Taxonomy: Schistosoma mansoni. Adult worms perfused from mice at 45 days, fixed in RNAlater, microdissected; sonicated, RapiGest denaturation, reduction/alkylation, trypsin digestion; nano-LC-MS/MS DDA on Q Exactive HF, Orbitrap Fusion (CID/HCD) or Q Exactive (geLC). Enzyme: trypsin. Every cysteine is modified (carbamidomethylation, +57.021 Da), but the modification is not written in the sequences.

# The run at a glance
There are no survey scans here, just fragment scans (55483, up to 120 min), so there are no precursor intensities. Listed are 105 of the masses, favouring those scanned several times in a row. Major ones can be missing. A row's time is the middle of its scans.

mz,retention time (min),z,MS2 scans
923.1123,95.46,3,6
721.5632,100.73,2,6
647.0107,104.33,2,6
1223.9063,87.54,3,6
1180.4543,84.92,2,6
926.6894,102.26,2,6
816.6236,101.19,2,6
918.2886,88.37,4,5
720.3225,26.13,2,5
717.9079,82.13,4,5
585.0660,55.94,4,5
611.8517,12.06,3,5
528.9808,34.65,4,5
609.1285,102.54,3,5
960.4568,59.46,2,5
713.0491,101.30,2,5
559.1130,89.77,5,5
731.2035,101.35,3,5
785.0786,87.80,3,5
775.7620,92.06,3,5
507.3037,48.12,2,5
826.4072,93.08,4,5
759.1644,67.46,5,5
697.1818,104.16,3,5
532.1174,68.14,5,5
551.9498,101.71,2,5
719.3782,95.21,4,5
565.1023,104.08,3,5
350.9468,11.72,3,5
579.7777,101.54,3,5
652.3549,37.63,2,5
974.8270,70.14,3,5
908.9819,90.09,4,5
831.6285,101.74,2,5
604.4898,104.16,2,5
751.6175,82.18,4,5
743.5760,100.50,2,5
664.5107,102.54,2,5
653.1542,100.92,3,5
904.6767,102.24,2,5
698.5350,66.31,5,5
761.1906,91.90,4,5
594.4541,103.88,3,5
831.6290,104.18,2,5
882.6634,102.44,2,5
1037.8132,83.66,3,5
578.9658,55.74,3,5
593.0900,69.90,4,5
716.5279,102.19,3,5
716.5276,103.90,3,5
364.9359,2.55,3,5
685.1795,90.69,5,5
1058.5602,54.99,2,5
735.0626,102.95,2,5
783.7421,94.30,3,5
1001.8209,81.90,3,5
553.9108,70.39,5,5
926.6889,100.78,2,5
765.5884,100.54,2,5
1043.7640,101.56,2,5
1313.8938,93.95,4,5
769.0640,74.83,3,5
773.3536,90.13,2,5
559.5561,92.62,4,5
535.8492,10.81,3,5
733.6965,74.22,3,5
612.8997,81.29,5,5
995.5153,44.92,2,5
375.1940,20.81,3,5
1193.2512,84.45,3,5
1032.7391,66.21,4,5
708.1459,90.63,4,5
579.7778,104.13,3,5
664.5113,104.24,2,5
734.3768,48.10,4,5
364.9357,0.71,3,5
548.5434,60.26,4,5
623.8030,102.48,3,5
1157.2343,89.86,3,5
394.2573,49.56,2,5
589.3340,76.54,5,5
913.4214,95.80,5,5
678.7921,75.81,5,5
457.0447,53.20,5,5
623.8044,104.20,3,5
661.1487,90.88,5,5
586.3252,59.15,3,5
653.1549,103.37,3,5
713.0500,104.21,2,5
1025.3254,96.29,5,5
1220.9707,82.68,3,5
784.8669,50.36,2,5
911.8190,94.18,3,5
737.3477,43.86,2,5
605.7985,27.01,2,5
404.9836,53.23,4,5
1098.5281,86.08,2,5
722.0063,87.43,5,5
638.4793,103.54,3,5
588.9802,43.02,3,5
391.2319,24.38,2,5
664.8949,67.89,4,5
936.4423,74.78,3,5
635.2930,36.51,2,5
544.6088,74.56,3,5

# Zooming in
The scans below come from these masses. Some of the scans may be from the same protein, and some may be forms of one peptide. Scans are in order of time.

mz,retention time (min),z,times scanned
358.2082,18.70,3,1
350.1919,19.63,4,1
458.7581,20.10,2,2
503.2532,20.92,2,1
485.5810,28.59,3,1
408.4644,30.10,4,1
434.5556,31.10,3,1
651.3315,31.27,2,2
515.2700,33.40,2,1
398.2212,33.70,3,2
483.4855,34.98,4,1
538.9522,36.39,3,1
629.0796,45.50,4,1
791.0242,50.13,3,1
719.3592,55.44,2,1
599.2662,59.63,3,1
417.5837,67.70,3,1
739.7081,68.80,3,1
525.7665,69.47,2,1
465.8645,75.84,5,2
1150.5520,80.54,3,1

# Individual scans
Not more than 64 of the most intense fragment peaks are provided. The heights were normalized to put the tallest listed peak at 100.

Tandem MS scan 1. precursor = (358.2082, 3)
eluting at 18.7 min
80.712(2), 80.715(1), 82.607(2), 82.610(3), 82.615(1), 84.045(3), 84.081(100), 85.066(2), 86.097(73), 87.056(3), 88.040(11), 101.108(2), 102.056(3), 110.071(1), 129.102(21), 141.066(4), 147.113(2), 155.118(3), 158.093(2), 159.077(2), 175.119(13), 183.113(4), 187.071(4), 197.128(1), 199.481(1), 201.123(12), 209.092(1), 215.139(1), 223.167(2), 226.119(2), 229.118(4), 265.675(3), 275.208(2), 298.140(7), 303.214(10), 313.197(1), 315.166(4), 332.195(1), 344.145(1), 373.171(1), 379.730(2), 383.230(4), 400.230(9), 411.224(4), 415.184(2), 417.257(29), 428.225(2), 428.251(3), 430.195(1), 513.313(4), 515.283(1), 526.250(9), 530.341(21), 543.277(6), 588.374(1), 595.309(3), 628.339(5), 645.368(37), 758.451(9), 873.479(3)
Peak assignments:
mz,ion
175.119,y1 +R
303.214,y2 +K
417.257,y3 +N
530.341,y4 +L
265.675,y4^2
645.368,y5 +D
758.451,y6 +I
379.730,y6^2
873.479,y7 +D
315.166,b3 +KAD
428.251,b4 +I
543.277,b5 +D
158.093,y1-NH3
400.230,y3-NH3
513.313,y4-NH3
628.339,y5-NH3
183.113,b2-NH3
298.140,b3-NH3
411.224,b4-NH3
526.250,b5-NH3
101.108,a1
515.283,a5
159.077,int AD-CO
187.071,int AD
201.123,int DI-CO
229.118,int DI
344.145,int DID
415.184,int ADID
84.081,imm K-NH3
86.097,imm L/I
87.056,imm N
88.040,imm D
Plausible peptides:
1. KADIDLNKR, 99%
Protein: Small ribosomal subunit protein uS13 (G4VH28)

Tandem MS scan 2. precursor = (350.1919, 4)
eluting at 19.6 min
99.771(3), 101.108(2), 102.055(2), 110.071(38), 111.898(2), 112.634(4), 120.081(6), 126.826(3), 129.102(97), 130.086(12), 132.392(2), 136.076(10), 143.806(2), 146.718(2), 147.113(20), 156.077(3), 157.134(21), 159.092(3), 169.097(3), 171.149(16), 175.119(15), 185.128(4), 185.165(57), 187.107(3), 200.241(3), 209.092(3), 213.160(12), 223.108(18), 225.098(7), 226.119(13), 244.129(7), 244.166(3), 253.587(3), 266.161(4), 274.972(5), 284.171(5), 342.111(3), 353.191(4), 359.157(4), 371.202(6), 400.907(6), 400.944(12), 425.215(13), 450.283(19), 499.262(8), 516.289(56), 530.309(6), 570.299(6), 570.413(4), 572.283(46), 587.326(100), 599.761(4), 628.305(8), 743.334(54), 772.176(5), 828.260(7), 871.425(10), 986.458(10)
Peak assignments:
mz,ion
147.113,y1 +K
284.171,y2 +H
371.202,y3 +S
499.262,y4 +Q
628.305,y5 +E
743.334,y6 +D
871.425,y7 +K
986.458,y8 +D
213.160,b2 +VL
129.102,y1-H2O
130.086,y1-NH3
266.161,y2-H2O
353.191,y3-H2O
185.165,a2
359.157,int DKD
101.108,imm K
102.055,imm E
110.071,imm H
Plausible peptides:
1. VLVVDKDEQSHK isolated at M+1, 99%
Protein: Putative 4.1 G protein (A0A3Q0KDW0)

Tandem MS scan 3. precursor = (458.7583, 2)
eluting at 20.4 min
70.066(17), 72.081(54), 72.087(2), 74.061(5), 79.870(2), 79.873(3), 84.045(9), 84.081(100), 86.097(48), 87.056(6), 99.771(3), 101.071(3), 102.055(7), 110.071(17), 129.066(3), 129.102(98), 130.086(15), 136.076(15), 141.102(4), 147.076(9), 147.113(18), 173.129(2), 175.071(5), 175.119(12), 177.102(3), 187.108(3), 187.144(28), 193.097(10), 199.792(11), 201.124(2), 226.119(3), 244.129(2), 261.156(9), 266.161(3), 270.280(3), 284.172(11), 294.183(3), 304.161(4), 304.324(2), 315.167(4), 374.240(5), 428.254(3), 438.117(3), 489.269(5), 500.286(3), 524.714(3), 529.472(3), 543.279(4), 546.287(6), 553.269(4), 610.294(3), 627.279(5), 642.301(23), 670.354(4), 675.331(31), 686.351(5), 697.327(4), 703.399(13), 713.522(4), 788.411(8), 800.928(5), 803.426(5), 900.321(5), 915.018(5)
Relative to scan 1, the neutral mass is about 156.10 Da lighter. The peaks in common include scan 1's b3, b4 and b5. Shifted by that mass: that scan's y2 to 147.113 (y1 here), y3 to 261.156 (y2 here), y4 to 374.240 (y3 here), y5 to 489.269 (y4 here).
Peak assignments:
mz,ion
147.113,y1 +K
261.156,y2 +N
374.240,y3 +L
489.269,y4 +D
788.411,y7 +ADI
315.167,b3 +KAD
428.254,b4 +I
543.279,b5 +D
129.102,y1-H2O
130.086,y1-NH3
244.129,y2-NH3
84.081,imm K-NH3
86.097,imm L/I
87.056,imm N
Plausible peptides:
1. KADIDLNK, 99%
Protein: Small ribosomal subunit protein uS13 (G4VH28)

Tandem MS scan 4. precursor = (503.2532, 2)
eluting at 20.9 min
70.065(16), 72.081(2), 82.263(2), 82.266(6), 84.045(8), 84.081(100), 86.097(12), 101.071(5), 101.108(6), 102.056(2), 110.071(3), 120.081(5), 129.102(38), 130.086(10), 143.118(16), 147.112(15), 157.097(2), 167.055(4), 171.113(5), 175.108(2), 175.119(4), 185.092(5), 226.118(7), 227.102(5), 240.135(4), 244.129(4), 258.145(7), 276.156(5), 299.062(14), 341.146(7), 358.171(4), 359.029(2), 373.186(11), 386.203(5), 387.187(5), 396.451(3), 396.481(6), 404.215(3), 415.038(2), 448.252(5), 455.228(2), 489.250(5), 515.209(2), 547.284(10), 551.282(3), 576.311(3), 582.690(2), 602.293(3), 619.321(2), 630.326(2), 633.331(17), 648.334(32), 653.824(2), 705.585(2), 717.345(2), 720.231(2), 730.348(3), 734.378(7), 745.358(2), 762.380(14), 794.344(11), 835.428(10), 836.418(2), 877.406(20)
Peak assignments:
mz,ion
147.112,y1 +K
276.156,y2 +E
404.215,y3 +Q
551.282,y4 +F
648.334,y5 +P
762.380,y6 +N
877.406,y7 +D
244.129,b2 +KD
358.171,b3 +N
455.228,b4 +P
602.293,b5 +F
730.348,b6 +Q
129.102,y1-H2O
130.086,y1-NH3
258.145,y2-H2O
386.203,y3-H2O
387.187,y3-NH3
630.326,y5-H2O
745.358,y6-NH3
226.118,b2-H2O
227.102,b2-NH3
341.146,b3-NH3
101.108,a1
373.186,int PFQ
70.065,imm P
84.045,imm E-H2O
84.081,imm K-NH3
101.071,imm Q
102.056,imm E
120.081,imm F
Plausible peptides:
1. KDNPFQEK, 99%
Protein: Trimeric G-protein gamma subunit (Q8IT61)

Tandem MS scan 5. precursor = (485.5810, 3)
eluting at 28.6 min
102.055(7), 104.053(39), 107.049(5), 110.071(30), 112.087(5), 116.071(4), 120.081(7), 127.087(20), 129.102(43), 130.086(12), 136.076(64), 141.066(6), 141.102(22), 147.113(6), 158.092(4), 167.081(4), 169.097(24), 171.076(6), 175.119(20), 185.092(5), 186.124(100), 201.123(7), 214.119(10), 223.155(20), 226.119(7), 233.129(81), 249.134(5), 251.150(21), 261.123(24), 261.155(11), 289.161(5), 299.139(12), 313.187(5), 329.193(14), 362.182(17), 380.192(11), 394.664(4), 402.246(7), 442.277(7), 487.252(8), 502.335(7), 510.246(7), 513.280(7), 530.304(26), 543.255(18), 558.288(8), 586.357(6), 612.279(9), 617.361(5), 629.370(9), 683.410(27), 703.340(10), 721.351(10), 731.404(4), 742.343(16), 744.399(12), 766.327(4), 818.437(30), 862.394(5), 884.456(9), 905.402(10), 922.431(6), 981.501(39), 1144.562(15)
Peak assignments:
mz,ion
147.113,y1 +K
261.155,y2 +N
502.335,y4 +KI
617.361,y5 +D
731.404,y6 +N
818.437,y7 +S
981.501,y8 +Y
1144.562,y9 +Y
214.119,b2 +NV
129.102,y1-H2O
130.086,y1-NH3
186.124,a2
136.076,imm Y
Plausible peptides:
1. NVPYYSNDKINK, 99%
Protein: Myb-like protein AA (A0A3Q0KHX9)
Likely interfering peptide: HIEYSTTSPYGCGRPGR (4+), giving y1 175.119, b2 251.150, y3 329.193, b3 380.192, b4 543.255, y8 922.431

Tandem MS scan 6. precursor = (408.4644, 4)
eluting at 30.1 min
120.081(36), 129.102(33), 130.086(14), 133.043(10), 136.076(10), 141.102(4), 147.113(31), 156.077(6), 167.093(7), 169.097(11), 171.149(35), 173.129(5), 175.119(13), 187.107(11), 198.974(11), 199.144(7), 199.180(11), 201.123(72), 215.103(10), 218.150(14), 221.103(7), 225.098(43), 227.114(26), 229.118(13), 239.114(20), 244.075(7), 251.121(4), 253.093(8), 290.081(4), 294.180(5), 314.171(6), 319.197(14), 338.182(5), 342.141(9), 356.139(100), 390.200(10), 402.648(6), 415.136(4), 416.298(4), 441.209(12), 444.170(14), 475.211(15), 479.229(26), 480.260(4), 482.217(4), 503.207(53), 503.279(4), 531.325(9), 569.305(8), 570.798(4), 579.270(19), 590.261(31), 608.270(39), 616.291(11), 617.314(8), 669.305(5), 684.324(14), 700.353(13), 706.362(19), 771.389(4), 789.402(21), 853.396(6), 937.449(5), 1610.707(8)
Peak assignments:
mz,ion
227.114,y2 +HA
342.141,y3 +D
441.209,y4 +V
569.305,y5 +K
706.362,y6 +H
853.396,y7 +M[Oxidation]
199.144,b2 +VV
314.171,b3 +D
789.402,y7-CH4SO
171.149,a2
Plausible peptides:
1. VVDLITHM[Oxidation]HKVDHA, 90%
Protein: Glyceraldehyde-3-phosphate dehydrogenase (P20287)

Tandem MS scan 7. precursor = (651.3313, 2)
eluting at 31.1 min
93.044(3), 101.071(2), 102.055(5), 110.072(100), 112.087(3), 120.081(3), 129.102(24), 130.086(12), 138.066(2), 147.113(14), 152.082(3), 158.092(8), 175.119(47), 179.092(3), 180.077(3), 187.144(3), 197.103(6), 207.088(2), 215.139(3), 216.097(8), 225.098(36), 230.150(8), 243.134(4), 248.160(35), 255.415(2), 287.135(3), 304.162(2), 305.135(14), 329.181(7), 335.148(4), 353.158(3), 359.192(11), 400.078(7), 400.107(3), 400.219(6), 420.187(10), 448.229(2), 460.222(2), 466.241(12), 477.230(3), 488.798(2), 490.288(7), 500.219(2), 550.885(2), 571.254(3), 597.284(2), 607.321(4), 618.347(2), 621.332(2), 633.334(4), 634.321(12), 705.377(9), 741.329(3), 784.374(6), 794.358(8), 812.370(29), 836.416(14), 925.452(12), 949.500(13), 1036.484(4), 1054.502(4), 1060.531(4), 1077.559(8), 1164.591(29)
Peak assignments:
mz,ion
147.113,y1 +K
248.160,y2 +T
490.288,y4 +LE
618.347,y6 +GA
705.377,y7 +S
836.416,y8 +M
949.500,y9 +L
1077.559,y10 +Q
1164.591,y11 +S
225.098,b2 +HS
353.158,b3 +Q
466.241,b4 +L
597.284,b5 +M
741.329,b7 +SG
812.370,b8 +A
925.452,b9 +L
1054.502,b10 +E
129.102,y1-H2O
130.086,y1-NH3
230.150,y2-H2O
359.192,y3-H2O
1060.531,y10-NH3
207.088,b2-H2O
335.148,b3-H2O
448.229,b4-H2O
794.358,b8-H2O
1036.484,b10-H2O
197.103,a2
784.374,a8
215.139,int LE-CO
216.097,int SQ
243.134,int LE
329.181,int SQL
460.222,int SQLM
101.071,imm Q
102.055,imm E
110.072,imm H
Plausible peptides:
1. HSQLMSGALETK, 99%
Protein: Small ribosomal subunit protein uS13 (G4VH28)

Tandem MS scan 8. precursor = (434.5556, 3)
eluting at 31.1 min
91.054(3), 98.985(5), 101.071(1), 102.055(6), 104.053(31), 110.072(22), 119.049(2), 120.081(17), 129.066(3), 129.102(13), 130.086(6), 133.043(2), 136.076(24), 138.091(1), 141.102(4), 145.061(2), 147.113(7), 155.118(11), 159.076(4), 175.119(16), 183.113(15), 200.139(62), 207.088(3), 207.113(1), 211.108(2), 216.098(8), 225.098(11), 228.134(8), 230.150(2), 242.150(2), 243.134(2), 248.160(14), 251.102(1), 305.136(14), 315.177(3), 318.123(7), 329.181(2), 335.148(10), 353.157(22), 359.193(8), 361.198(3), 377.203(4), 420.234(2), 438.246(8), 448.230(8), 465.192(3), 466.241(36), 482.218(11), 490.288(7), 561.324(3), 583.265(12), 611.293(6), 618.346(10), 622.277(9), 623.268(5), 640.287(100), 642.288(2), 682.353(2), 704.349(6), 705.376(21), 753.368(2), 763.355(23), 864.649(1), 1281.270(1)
The same neutral mass as scan 7, in a different charge state and at about the same time. The peaks in common include scan 7's b2, b3, b4, y1, y2, y4, y6 and y7.
Peak assignments:
mz,ion
147.113,y1 +K
248.160,y2 +T
377.203,y3 +E
490.288,y4 +L
561.324,y5 +A
618.346,y6 +G
705.376,y7 +S
225.098,b2 +HS
353.157,b3 +Q
466.241,b4 +L
129.102,y1-H2O
130.086,y1-NH3
230.150,y2-H2O
359.193,y3-H2O
207.088,b2-H2O
335.148,b3-H2O
448.230,b4-H2O
438.246,a4
216.098,int SGA
242.150,int GAL
329.181,int SQL
101.071,imm Q
102.055,imm E
104.053,imm M
110.072,imm H
Plausible peptides:
1. HSQLMSGALETK, 99%
Protein: Small ribosomal subunit protein uS13 (G4VH28)

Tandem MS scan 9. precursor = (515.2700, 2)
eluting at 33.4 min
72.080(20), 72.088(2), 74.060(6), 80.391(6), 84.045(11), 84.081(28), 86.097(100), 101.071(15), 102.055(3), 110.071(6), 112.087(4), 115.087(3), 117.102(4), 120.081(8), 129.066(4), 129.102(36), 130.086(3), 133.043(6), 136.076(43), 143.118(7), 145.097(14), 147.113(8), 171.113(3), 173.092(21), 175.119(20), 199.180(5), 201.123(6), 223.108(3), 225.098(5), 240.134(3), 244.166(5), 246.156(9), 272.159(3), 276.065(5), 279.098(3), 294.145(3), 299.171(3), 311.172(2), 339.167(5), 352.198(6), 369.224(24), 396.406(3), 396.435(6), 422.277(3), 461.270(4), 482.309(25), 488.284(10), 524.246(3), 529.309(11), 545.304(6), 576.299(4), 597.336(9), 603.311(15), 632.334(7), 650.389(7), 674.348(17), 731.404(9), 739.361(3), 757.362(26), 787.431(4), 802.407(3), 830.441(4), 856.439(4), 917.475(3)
Peak assignments:
mz,ion
175.119,y1 +R
246.156,y2 +A
488.284,y4 +IE
603.311,y5 +D
674.348,y6 +A
787.431,y7 +L
225.098,b2-H2O
339.167,b3-NH3
524.246,b5-H2O
101.071,a1
299.171,int NLA
84.045,imm E-H2O
86.097,imm L/I
102.055,imm E
112.087,imm R-NH3
Plausible peptides:
1. QNLADIEAR, 99%
Protein: Syntaxin, putative (A0A3Q0KTV4)

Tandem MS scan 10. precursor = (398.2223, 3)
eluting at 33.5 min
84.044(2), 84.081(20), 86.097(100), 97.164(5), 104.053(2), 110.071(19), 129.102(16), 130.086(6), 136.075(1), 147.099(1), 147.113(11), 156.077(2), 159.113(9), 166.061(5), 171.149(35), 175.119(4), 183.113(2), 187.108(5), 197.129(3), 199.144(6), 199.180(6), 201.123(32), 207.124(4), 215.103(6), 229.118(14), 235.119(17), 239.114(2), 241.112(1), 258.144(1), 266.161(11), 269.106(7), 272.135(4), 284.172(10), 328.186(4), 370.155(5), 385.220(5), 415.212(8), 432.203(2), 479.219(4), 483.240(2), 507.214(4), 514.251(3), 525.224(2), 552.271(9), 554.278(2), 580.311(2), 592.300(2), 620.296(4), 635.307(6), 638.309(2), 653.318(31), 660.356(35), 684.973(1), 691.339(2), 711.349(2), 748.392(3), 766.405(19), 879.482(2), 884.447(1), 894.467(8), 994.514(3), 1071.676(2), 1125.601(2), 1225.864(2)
Peak assignments:
mz,ion
147.113,y1 +K
284.172,y2 +H
415.212,y3 +M
552.271,y4 +H
653.318,y5 +T
766.405,y6 +I
879.482,y7 +L
994.514,y8 +D
199.144,b2 +VV
129.102,y1-H2O
130.086,y1-NH3
266.161,y2-H2O
635.307,y5-H2O
748.392,y6-H2O
171.149,a2
187.108,int VD-CO
201.123,int DL-CO
215.103,int VD
229.118,int DL
239.114,int TH
241.112,int HM-CO
269.106,int HM
328.186,int VDL
370.155,int THM
483.240,int ITHM
507.214,int THMH
84.081,imm K-NH3
86.097,imm L/I
104.053,imm M
110.071,imm H
Plausible peptides:
1. VVDLITHMHK, 99%
Protein: Glyceraldehyde-3-phosphate dehydrogenase (P20287)

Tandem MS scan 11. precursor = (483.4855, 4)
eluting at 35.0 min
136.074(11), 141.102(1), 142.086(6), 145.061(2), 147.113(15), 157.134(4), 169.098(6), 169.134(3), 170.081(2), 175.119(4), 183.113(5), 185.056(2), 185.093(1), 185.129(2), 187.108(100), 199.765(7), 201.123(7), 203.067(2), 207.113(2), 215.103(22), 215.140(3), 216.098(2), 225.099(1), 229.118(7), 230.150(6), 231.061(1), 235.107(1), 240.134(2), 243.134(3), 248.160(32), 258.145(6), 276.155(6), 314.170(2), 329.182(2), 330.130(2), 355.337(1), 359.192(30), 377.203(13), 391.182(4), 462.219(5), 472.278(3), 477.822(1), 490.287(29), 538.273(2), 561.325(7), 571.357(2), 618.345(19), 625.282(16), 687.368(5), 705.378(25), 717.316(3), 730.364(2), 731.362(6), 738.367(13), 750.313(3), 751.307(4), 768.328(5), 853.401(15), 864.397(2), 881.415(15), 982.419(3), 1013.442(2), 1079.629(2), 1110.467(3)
Against scan 7, the neutral mass is about 629.26 Da heavier. The peaks in common include scan 7's y1, y2, y4, y6 and y7. Moved by the same mass: that scan's b3 to 982.419 (b9 here).
Peak assignments:
mz,ion
147.113,y1 +K
248.160,y2 +T
377.203,y3 +E
490.287,y4 +L
561.325,y5 +A
618.345,y6 +G
705.378,y7 +S
215.103,b2 +DV
330.130,b3 +D
982.419,b9
230.150,y2-H2O
359.192,y3-H2O
472.278,y4-H2O
687.368,y7-H2O
187.108,a2
145.061,int SG
157.134,int AL-CO
185.129,int AL
203.067,int DD-CO
215.140,int LE-CO
216.098,int SQ
225.099,int HS
231.061,int DD
243.134,int LE
314.170,int ALE
329.182,int SQL
Plausible peptides:
1. DVDDGKHSQLMSGALETK, 99%
Protein: Small ribosomal subunit protein uS13 (G4VH28)

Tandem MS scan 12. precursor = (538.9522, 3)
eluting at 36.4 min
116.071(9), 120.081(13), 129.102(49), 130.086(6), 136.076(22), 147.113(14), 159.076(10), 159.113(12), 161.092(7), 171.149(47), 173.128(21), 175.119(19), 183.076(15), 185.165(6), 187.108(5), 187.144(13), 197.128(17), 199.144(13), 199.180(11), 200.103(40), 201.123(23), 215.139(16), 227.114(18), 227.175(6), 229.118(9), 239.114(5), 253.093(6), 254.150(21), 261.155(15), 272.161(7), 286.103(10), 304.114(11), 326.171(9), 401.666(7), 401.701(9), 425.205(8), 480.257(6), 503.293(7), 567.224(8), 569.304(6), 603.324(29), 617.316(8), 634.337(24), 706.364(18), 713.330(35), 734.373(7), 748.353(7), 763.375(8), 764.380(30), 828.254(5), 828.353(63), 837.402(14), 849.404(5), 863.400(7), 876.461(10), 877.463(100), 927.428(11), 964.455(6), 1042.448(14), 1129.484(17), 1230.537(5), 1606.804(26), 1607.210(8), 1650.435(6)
Compared with scan 6, this peptide measures about 15.99 Da lighter. The peaks in common include that scan's b2, y2, y5 and y6. Shifted by that mass: scan 6's y7 to 837.402.
Peak assignments:
mz,ion
227.114,y2 +HA
569.304,y5 +KVD
706.364,y6 +H
837.402,y7 +M
199.144,b2 +VV
171.149,a2
Plausible peptides:
1. VVDLITHMHKVDHA, 90%
Protein: Glyceraldehyde-3-phosphate dehydrogenase (P20287)

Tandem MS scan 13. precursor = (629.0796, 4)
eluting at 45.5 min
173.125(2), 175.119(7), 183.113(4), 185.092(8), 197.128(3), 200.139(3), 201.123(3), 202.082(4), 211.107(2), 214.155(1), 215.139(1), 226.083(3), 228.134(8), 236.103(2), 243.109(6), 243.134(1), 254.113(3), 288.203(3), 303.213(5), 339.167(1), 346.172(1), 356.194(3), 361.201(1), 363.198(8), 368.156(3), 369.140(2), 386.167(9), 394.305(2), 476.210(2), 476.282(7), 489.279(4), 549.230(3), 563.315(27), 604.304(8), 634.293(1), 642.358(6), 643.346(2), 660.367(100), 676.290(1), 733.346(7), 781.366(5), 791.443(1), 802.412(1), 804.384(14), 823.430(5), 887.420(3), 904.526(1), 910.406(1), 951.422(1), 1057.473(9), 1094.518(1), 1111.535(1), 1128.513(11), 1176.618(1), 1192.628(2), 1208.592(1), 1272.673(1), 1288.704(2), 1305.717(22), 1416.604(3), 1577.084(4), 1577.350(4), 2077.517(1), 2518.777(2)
Peak assignments:
mz,ion
175.119,y1 +R
363.198,y3 +ST
476.282,y4 +I
563.315,y5 +S
660.367,y6 +P
823.430,y7 +Y
1111.535,y10 +SSN
1208.592,y11 +P
791.443,b7
904.526,b8 +L
1192.628,b11 +NSS
1305.717,b12 +L
346.172,y3-NH3
642.358,y6-H2O
643.346,y6-NH3
1094.518,y10-NH3
183.113,int LS-H2O
185.092,int PS
201.123,int LS
202.082,int NS
386.167,int PSSN
549.230,int PSSNY
Plausible peptides:
1. KKYGNLSLNSSLPSSNYPSISTR, 99%
Protein: Myb-like protein AA (A0A3Q0KHX9)
Likely interfering peptide: INQLEEQLKESTFM[Oxidation]AEDADRK (4+), giving b2 228.134, y2 303.213, b3 356.194, y4 489.279, y5 604.304, y6 733.346, y7 804.384, y8 951.422

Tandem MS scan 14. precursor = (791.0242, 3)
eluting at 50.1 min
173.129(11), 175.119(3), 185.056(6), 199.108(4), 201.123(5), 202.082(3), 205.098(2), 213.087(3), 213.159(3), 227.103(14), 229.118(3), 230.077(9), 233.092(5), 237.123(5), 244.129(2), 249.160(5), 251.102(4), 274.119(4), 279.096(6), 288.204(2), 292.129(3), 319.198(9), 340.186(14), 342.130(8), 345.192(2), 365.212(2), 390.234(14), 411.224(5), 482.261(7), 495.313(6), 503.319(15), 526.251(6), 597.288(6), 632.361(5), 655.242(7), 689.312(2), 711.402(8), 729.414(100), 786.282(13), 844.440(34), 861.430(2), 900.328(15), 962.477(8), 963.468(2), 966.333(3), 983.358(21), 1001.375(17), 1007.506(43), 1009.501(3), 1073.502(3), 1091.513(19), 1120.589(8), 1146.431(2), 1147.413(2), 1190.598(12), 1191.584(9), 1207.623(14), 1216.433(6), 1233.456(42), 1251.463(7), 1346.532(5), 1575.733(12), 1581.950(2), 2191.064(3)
Peak assignments:
mz,ion
319.198,y3 +ATK
390.234,y4 +A
503.319,y5 +L
632.361,y6 +E
729.414,y7 +P
365.212,y7^2
844.440,y8 +D
1007.506,y9 +Y
1120.589,y10 +L
1207.623,y11 +S
230.077,b2 +DN
655.242,b6
786.282,b7 +M
900.328,b8 +N
1001.375,b9 +T
1251.463,b11 +YS
711.402,y7-H2O
1190.598,y11-NH3
983.358,b9-H2O
1146.431,b10-H2O
1147.413,b10-NH3
1233.456,b11-H2O
1346.532,b12-H2O
202.082,a2
173.129,int SL-CO
199.108,int PE-CO
201.123,int SL
213.087,int DP
227.103,int PE
233.092,int YS-H2O
244.129,int AAT
251.102,int YS
279.096,int YD
340.186,int PEL
342.130,int DPE
411.224,int PELA
482.261,int PELAA
Plausible peptides:
1. DNSNSHMNTYSLYDPELAATK, 99%
Protein: Myb-like protein AA (A0A3Q0KHX9)

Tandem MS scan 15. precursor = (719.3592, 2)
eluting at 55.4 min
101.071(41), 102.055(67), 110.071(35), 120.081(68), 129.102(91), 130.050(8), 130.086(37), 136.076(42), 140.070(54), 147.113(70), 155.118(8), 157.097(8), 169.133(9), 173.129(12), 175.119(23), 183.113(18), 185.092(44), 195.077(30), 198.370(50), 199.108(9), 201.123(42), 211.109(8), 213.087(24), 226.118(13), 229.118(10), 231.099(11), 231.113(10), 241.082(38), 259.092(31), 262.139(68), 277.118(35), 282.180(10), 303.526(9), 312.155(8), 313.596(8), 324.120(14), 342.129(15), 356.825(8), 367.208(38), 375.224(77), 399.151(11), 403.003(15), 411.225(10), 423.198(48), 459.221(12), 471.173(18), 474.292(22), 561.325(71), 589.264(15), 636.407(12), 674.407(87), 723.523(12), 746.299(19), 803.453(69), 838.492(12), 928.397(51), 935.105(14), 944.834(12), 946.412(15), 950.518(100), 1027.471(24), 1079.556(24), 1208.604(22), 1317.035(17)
Peak assignments:
mz,ion
147.113,y1 +K
262.139,y2 +D
375.224,y3 +L
474.292,y4 +V
561.325,y5 +S
674.407,y6 +L
803.453,y7 +E
950.518,y8 +F
1079.556,y9 +E
1208.604,y10 +E
129.102,y1-H2O
130.086,y1-NH3
213.087,b2-NH3
342.129,b3-NH3
471.173,b4-NH3
746.299,b6-H2O
946.412,b8-H2O
101.071,a1
173.129,int LS-CO
183.113,int LS-H2O
201.123,int LS
229.118,int LD
231.099,int TE
241.082,int EE-H2O
259.092,int EE
277.118,int EF
102.055,imm E
120.081,imm F
Plausible peptides:
1. QTEEFELSVLDK, 99%
Protein: Putative 4.1 G protein (A0A3Q0KDW0)

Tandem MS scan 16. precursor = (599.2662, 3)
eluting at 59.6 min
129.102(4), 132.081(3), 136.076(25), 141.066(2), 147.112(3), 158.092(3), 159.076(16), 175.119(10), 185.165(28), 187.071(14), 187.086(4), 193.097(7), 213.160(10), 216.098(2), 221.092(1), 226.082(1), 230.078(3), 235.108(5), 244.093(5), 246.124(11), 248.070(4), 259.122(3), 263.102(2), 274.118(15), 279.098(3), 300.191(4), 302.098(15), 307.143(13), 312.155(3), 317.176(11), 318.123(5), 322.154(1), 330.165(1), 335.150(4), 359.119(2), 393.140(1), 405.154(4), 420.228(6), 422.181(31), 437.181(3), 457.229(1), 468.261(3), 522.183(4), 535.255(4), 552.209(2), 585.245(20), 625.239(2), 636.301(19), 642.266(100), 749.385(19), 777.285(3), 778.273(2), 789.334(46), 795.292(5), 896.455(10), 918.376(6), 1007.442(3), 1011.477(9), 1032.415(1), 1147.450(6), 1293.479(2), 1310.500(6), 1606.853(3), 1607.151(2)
Peak assignments:
mz,ion
175.119,y1 +R
335.150,y2 +C
422.181,y3 +S
585.245,y4 +Y
642.266,y5 +G
789.334,y6 +F
918.376,y7 +E
1032.415,y8 +N
1147.450,y9 +D
1310.500,y10 +Y
213.160,b2 +LV
300.191,b3 +S
1007.442,b8
158.092,y1-NH3
318.123,y2-NH3
405.154,y3-NH3
625.239,y5-NH3
1293.479,y10-NH3
468.261,b4-H2O
185.165,a2
193.097,int GY-CO
216.098,int NE-CO
221.092,int GY
226.082,int NE-H2O
230.078,int DN
244.093,int NE
246.124,int SW-CO
248.070,int SC
274.118,int SW
279.098,int YD
359.119,int DNE
393.140,int YDN
437.181,int SWY
522.183,int YDNE
552.209,int SWYD
136.076,imm Y
Plausible peptides:
1. LVSWYDNEFGYSCR, 99%
Protein: Glyceraldehyde-3-phosphate dehydrogenase (P20287)

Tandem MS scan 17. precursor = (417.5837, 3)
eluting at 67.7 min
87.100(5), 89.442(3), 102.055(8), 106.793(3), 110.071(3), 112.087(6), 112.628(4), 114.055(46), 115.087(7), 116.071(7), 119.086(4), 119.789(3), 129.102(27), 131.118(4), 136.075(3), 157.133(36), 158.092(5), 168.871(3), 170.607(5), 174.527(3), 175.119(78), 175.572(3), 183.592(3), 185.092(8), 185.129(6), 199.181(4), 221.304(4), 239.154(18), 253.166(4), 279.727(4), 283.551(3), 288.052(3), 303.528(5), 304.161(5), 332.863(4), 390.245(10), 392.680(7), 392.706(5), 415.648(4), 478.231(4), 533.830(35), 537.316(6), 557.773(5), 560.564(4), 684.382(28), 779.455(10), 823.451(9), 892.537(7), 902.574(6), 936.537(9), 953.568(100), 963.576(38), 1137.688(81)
Peak assignments:
mz,ion
175.119,y1 +R
390.245,y3 +SK
537.316,y4 +F
684.382,y5 +F
953.568,y7 +IR
533.830,y8^2 +I
1137.688,y9 +A
114.055,b1 +[Acetyl]-A
185.092,b2 +A
158.092,y1-NH3
823.451,y6-NH3
936.537,y7-NH3
157.133,int AI-CO
185.129,int AI
112.087,imm R-NH3
Plausible peptides:
1. [Acetyl]-AAIIRFFSKR, 99%
Protein: Putative 4.1 G protein (A0A3Q0KDW0)

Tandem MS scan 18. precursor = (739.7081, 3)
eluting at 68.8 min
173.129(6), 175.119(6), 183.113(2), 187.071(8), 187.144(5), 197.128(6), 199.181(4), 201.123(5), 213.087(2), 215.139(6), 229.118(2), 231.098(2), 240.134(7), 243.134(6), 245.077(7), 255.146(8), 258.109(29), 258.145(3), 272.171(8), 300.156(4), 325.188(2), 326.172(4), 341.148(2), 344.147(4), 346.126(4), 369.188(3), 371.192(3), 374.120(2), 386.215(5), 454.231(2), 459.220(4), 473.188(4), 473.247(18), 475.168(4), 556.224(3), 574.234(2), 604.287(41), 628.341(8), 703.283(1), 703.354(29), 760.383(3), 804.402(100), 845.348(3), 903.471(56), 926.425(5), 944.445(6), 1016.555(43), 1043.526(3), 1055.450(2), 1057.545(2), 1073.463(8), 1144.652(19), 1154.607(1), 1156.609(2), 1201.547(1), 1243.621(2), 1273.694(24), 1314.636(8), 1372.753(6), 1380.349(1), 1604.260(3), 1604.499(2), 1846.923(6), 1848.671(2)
Peak assignments:
mz,ion
175.119,y1 +R
272.171,y2 +P
386.215,y3 +N
473.247,y4 +S
604.287,y5 +M
703.354,y6 +V
804.402,y7 +T
903.471,y8 +V
1016.555,y9 +L
1144.652,y10 +K
1273.694,y11 +E
1372.753,y12 +V
1846.923,y16
258.109,b3 +AGE
371.192,b4 +L
845.348,b8
1073.463,b10 +VE
1314.636,b12 +KL
255.146,y2-NH3
369.188,y3-NH3
628.341,y11-H2O^2
454.231,b5-H2O
1055.450,b10-H2O
173.129,int VT-CO
183.113,int VT-H2O
187.071,int GE
187.144,int LT-CO
197.128,int LT-H2O
201.123,int VT
213.087,int TE-H2O
215.139,int LT
229.118,int EV
231.098,int TE
240.134,int EK-H2O
243.134,int EL
245.077,int ED
258.145,int EK
300.156,int GEL
344.147,int DEV
346.126,int TED
374.120,int EDE
473.188,int EDEV
475.168,int TEDE
Plausible peptides:
1. AGELTEDEVEKLVTVMSNPR, 99%
Protein: Small ribosomal subunit protein uS13 (G4VH28)

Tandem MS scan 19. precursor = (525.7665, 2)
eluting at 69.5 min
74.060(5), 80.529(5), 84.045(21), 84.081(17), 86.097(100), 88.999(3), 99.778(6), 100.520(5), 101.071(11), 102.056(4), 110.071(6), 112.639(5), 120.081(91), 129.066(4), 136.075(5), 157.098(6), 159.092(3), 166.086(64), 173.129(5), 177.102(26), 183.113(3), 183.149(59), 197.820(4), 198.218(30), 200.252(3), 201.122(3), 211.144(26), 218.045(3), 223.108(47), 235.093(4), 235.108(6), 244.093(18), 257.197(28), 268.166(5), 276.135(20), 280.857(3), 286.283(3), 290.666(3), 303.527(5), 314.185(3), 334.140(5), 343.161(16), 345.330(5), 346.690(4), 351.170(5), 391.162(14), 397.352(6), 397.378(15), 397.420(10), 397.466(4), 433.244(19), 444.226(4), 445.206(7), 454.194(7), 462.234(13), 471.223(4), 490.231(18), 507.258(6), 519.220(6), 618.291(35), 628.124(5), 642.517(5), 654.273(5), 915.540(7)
Peak assignments: no ion series assigned
Plausible peptides: unassigned

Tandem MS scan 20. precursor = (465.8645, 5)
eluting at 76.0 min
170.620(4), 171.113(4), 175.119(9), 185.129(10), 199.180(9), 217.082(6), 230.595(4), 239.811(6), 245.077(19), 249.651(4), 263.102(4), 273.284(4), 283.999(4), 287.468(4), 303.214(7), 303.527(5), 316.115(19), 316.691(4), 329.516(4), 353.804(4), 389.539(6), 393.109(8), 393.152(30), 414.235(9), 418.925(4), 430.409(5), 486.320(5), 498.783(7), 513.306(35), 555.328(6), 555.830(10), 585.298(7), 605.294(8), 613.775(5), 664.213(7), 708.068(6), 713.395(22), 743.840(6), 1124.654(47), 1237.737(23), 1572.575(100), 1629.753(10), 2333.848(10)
Peak assignments:
mz,ion
303.214,y2 +RK
713.395,y6
1124.654,y10
1237.737,y11 +L
171.113,b2 +GL
414.235,b4 +KD
513.306,b5 +V
316.115,int DEA
Plausible peptides:
1. GLKDVFDEAILAALRPPTDRK, 90%
Protein: Cell polarity protein (G4VC76)

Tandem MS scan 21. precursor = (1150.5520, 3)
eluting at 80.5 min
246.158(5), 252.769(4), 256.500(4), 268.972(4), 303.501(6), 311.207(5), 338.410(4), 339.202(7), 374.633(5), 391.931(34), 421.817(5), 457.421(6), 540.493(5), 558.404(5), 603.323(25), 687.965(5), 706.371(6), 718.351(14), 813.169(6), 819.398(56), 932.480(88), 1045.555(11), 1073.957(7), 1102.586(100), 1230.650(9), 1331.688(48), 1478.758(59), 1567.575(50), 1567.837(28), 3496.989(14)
Peak assignments:
mz,ion
246.158,y2 +AR
603.323,y5 +TQQ
718.351,y6 +D
819.398,y7 +T
932.480,y8 +I
1045.555,y9 +I
1102.586,y10 +G
1230.650,y11 +Q
1331.688,y12 +T
1478.758,y13 +F
339.202,int PQI
Plausible peptides:
1. SVTDNELENMLESGNPQIFTQGIITDTQQAR, 90%
Protein: Syntaxin, putative (A0A3Q0KTV4)

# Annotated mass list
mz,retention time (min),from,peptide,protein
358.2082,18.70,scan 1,KADIDLNKR,Small ribosomal subunit protein uS13 (G4VH28)
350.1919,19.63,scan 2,VLVVDKDEQSHK isolated at M+1,Putative 4.1 G protein (A0A3Q0KDW0)
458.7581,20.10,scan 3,KADIDLNK,Small ribosomal subunit protein uS13 (G4VH28)
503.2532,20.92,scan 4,KDNPFQEK,Trimeric G-protein gamma subunit (Q8IT61)
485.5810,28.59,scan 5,NVPYYSNDKINK,Myb-like protein AA (A0A3Q0KHX9)
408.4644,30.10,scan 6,VVDLITHM[Oxidation]HKVDHA,Glyceraldehyde-3-phosphate dehydrogenase (P20287)
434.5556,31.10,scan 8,HSQLMSGALETK,Small ribosomal subunit protein uS13 (G4VH28)
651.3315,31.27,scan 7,HSQLMSGALETK,Small ribosomal subunit protein uS13 (G4VH28)
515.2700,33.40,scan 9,QNLADIEAR,"Syntaxin, putative (A0A3Q0KTV4)"
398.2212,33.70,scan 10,VVDLITHMHK,Glyceraldehyde-3-phosphate dehydrogenase (P20287)
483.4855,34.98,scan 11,DVDDGKHSQLMSGALETK,Small ribosomal subunit protein uS13 (G4VH28)
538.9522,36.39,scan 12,VVDLITHMHKVDHA,Glyceraldehyde-3-phosphate dehydrogenase (P20287)
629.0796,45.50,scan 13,KKYGNLSLNSSLPSSNYPSISTR,Myb-like protein AA (A0A3Q0KHX9)
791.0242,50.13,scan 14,DNSNSHMNTYSLYDPELAATK,Myb-like protein AA (A0A3Q0KHX9)
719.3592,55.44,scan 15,QTEEFELSVLDK,Putative 4.1 G protein (A0A3Q0KDW0)
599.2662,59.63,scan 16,LVSWYDNEFGYSCR,Glyceraldehyde-3-phosphate dehydrogenase (P20287)
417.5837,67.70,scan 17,[Acetyl]-AAIIRFFSKR,Putative 4.1 G protein (A0A3Q0KDW0)
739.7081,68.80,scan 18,AGELTEDEVEKLVTVMSNPR,Small ribosomal subunit protein uS13 (G4VH28)
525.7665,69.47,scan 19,unassigned,-
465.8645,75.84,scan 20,GLKDVFDEAILAALRPPTDRK,Cell polarity protein (G4VC76)
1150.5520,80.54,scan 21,SVTDNELENMLESGNPQIFTQGIITDTQQAR,"Syntaxin, putative (A0A3Q0KTV4)"

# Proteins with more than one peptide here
- Scans 1, 3, 7, 8, 11 and 18: 5 peptides of Small ribosomal subunit protein uS13 (G4VH28). These scans cover residues 47-75 and 89-106 of its 152 residues.
- Scans 2, 15 and 17: 3 peptides of Putative 4.1 G protein (A0A3Q0KDW0). These scans cover residues 2-11, 193-204 and 285-296 of its 567 residues.
- Scans 5, 13 and 14: 3 peptides of Myb-like protein AA (A0A3Q0KHX9). These scans cover residues 57-79, 137-148 and 220-240 of its 256 residues.
- Scans 6, 10, 12 and 16: 3 peptides of Glyceraldehyde-3-phosphate dehydrogenase (P20287). These scans cover residues 311-338 of its 338 residues.
- Scans 9 and 21: 2 peptides of Syntaxin, putative (A0A3Q0KTV4). These scans cover residues 162-201 of its 294 residues.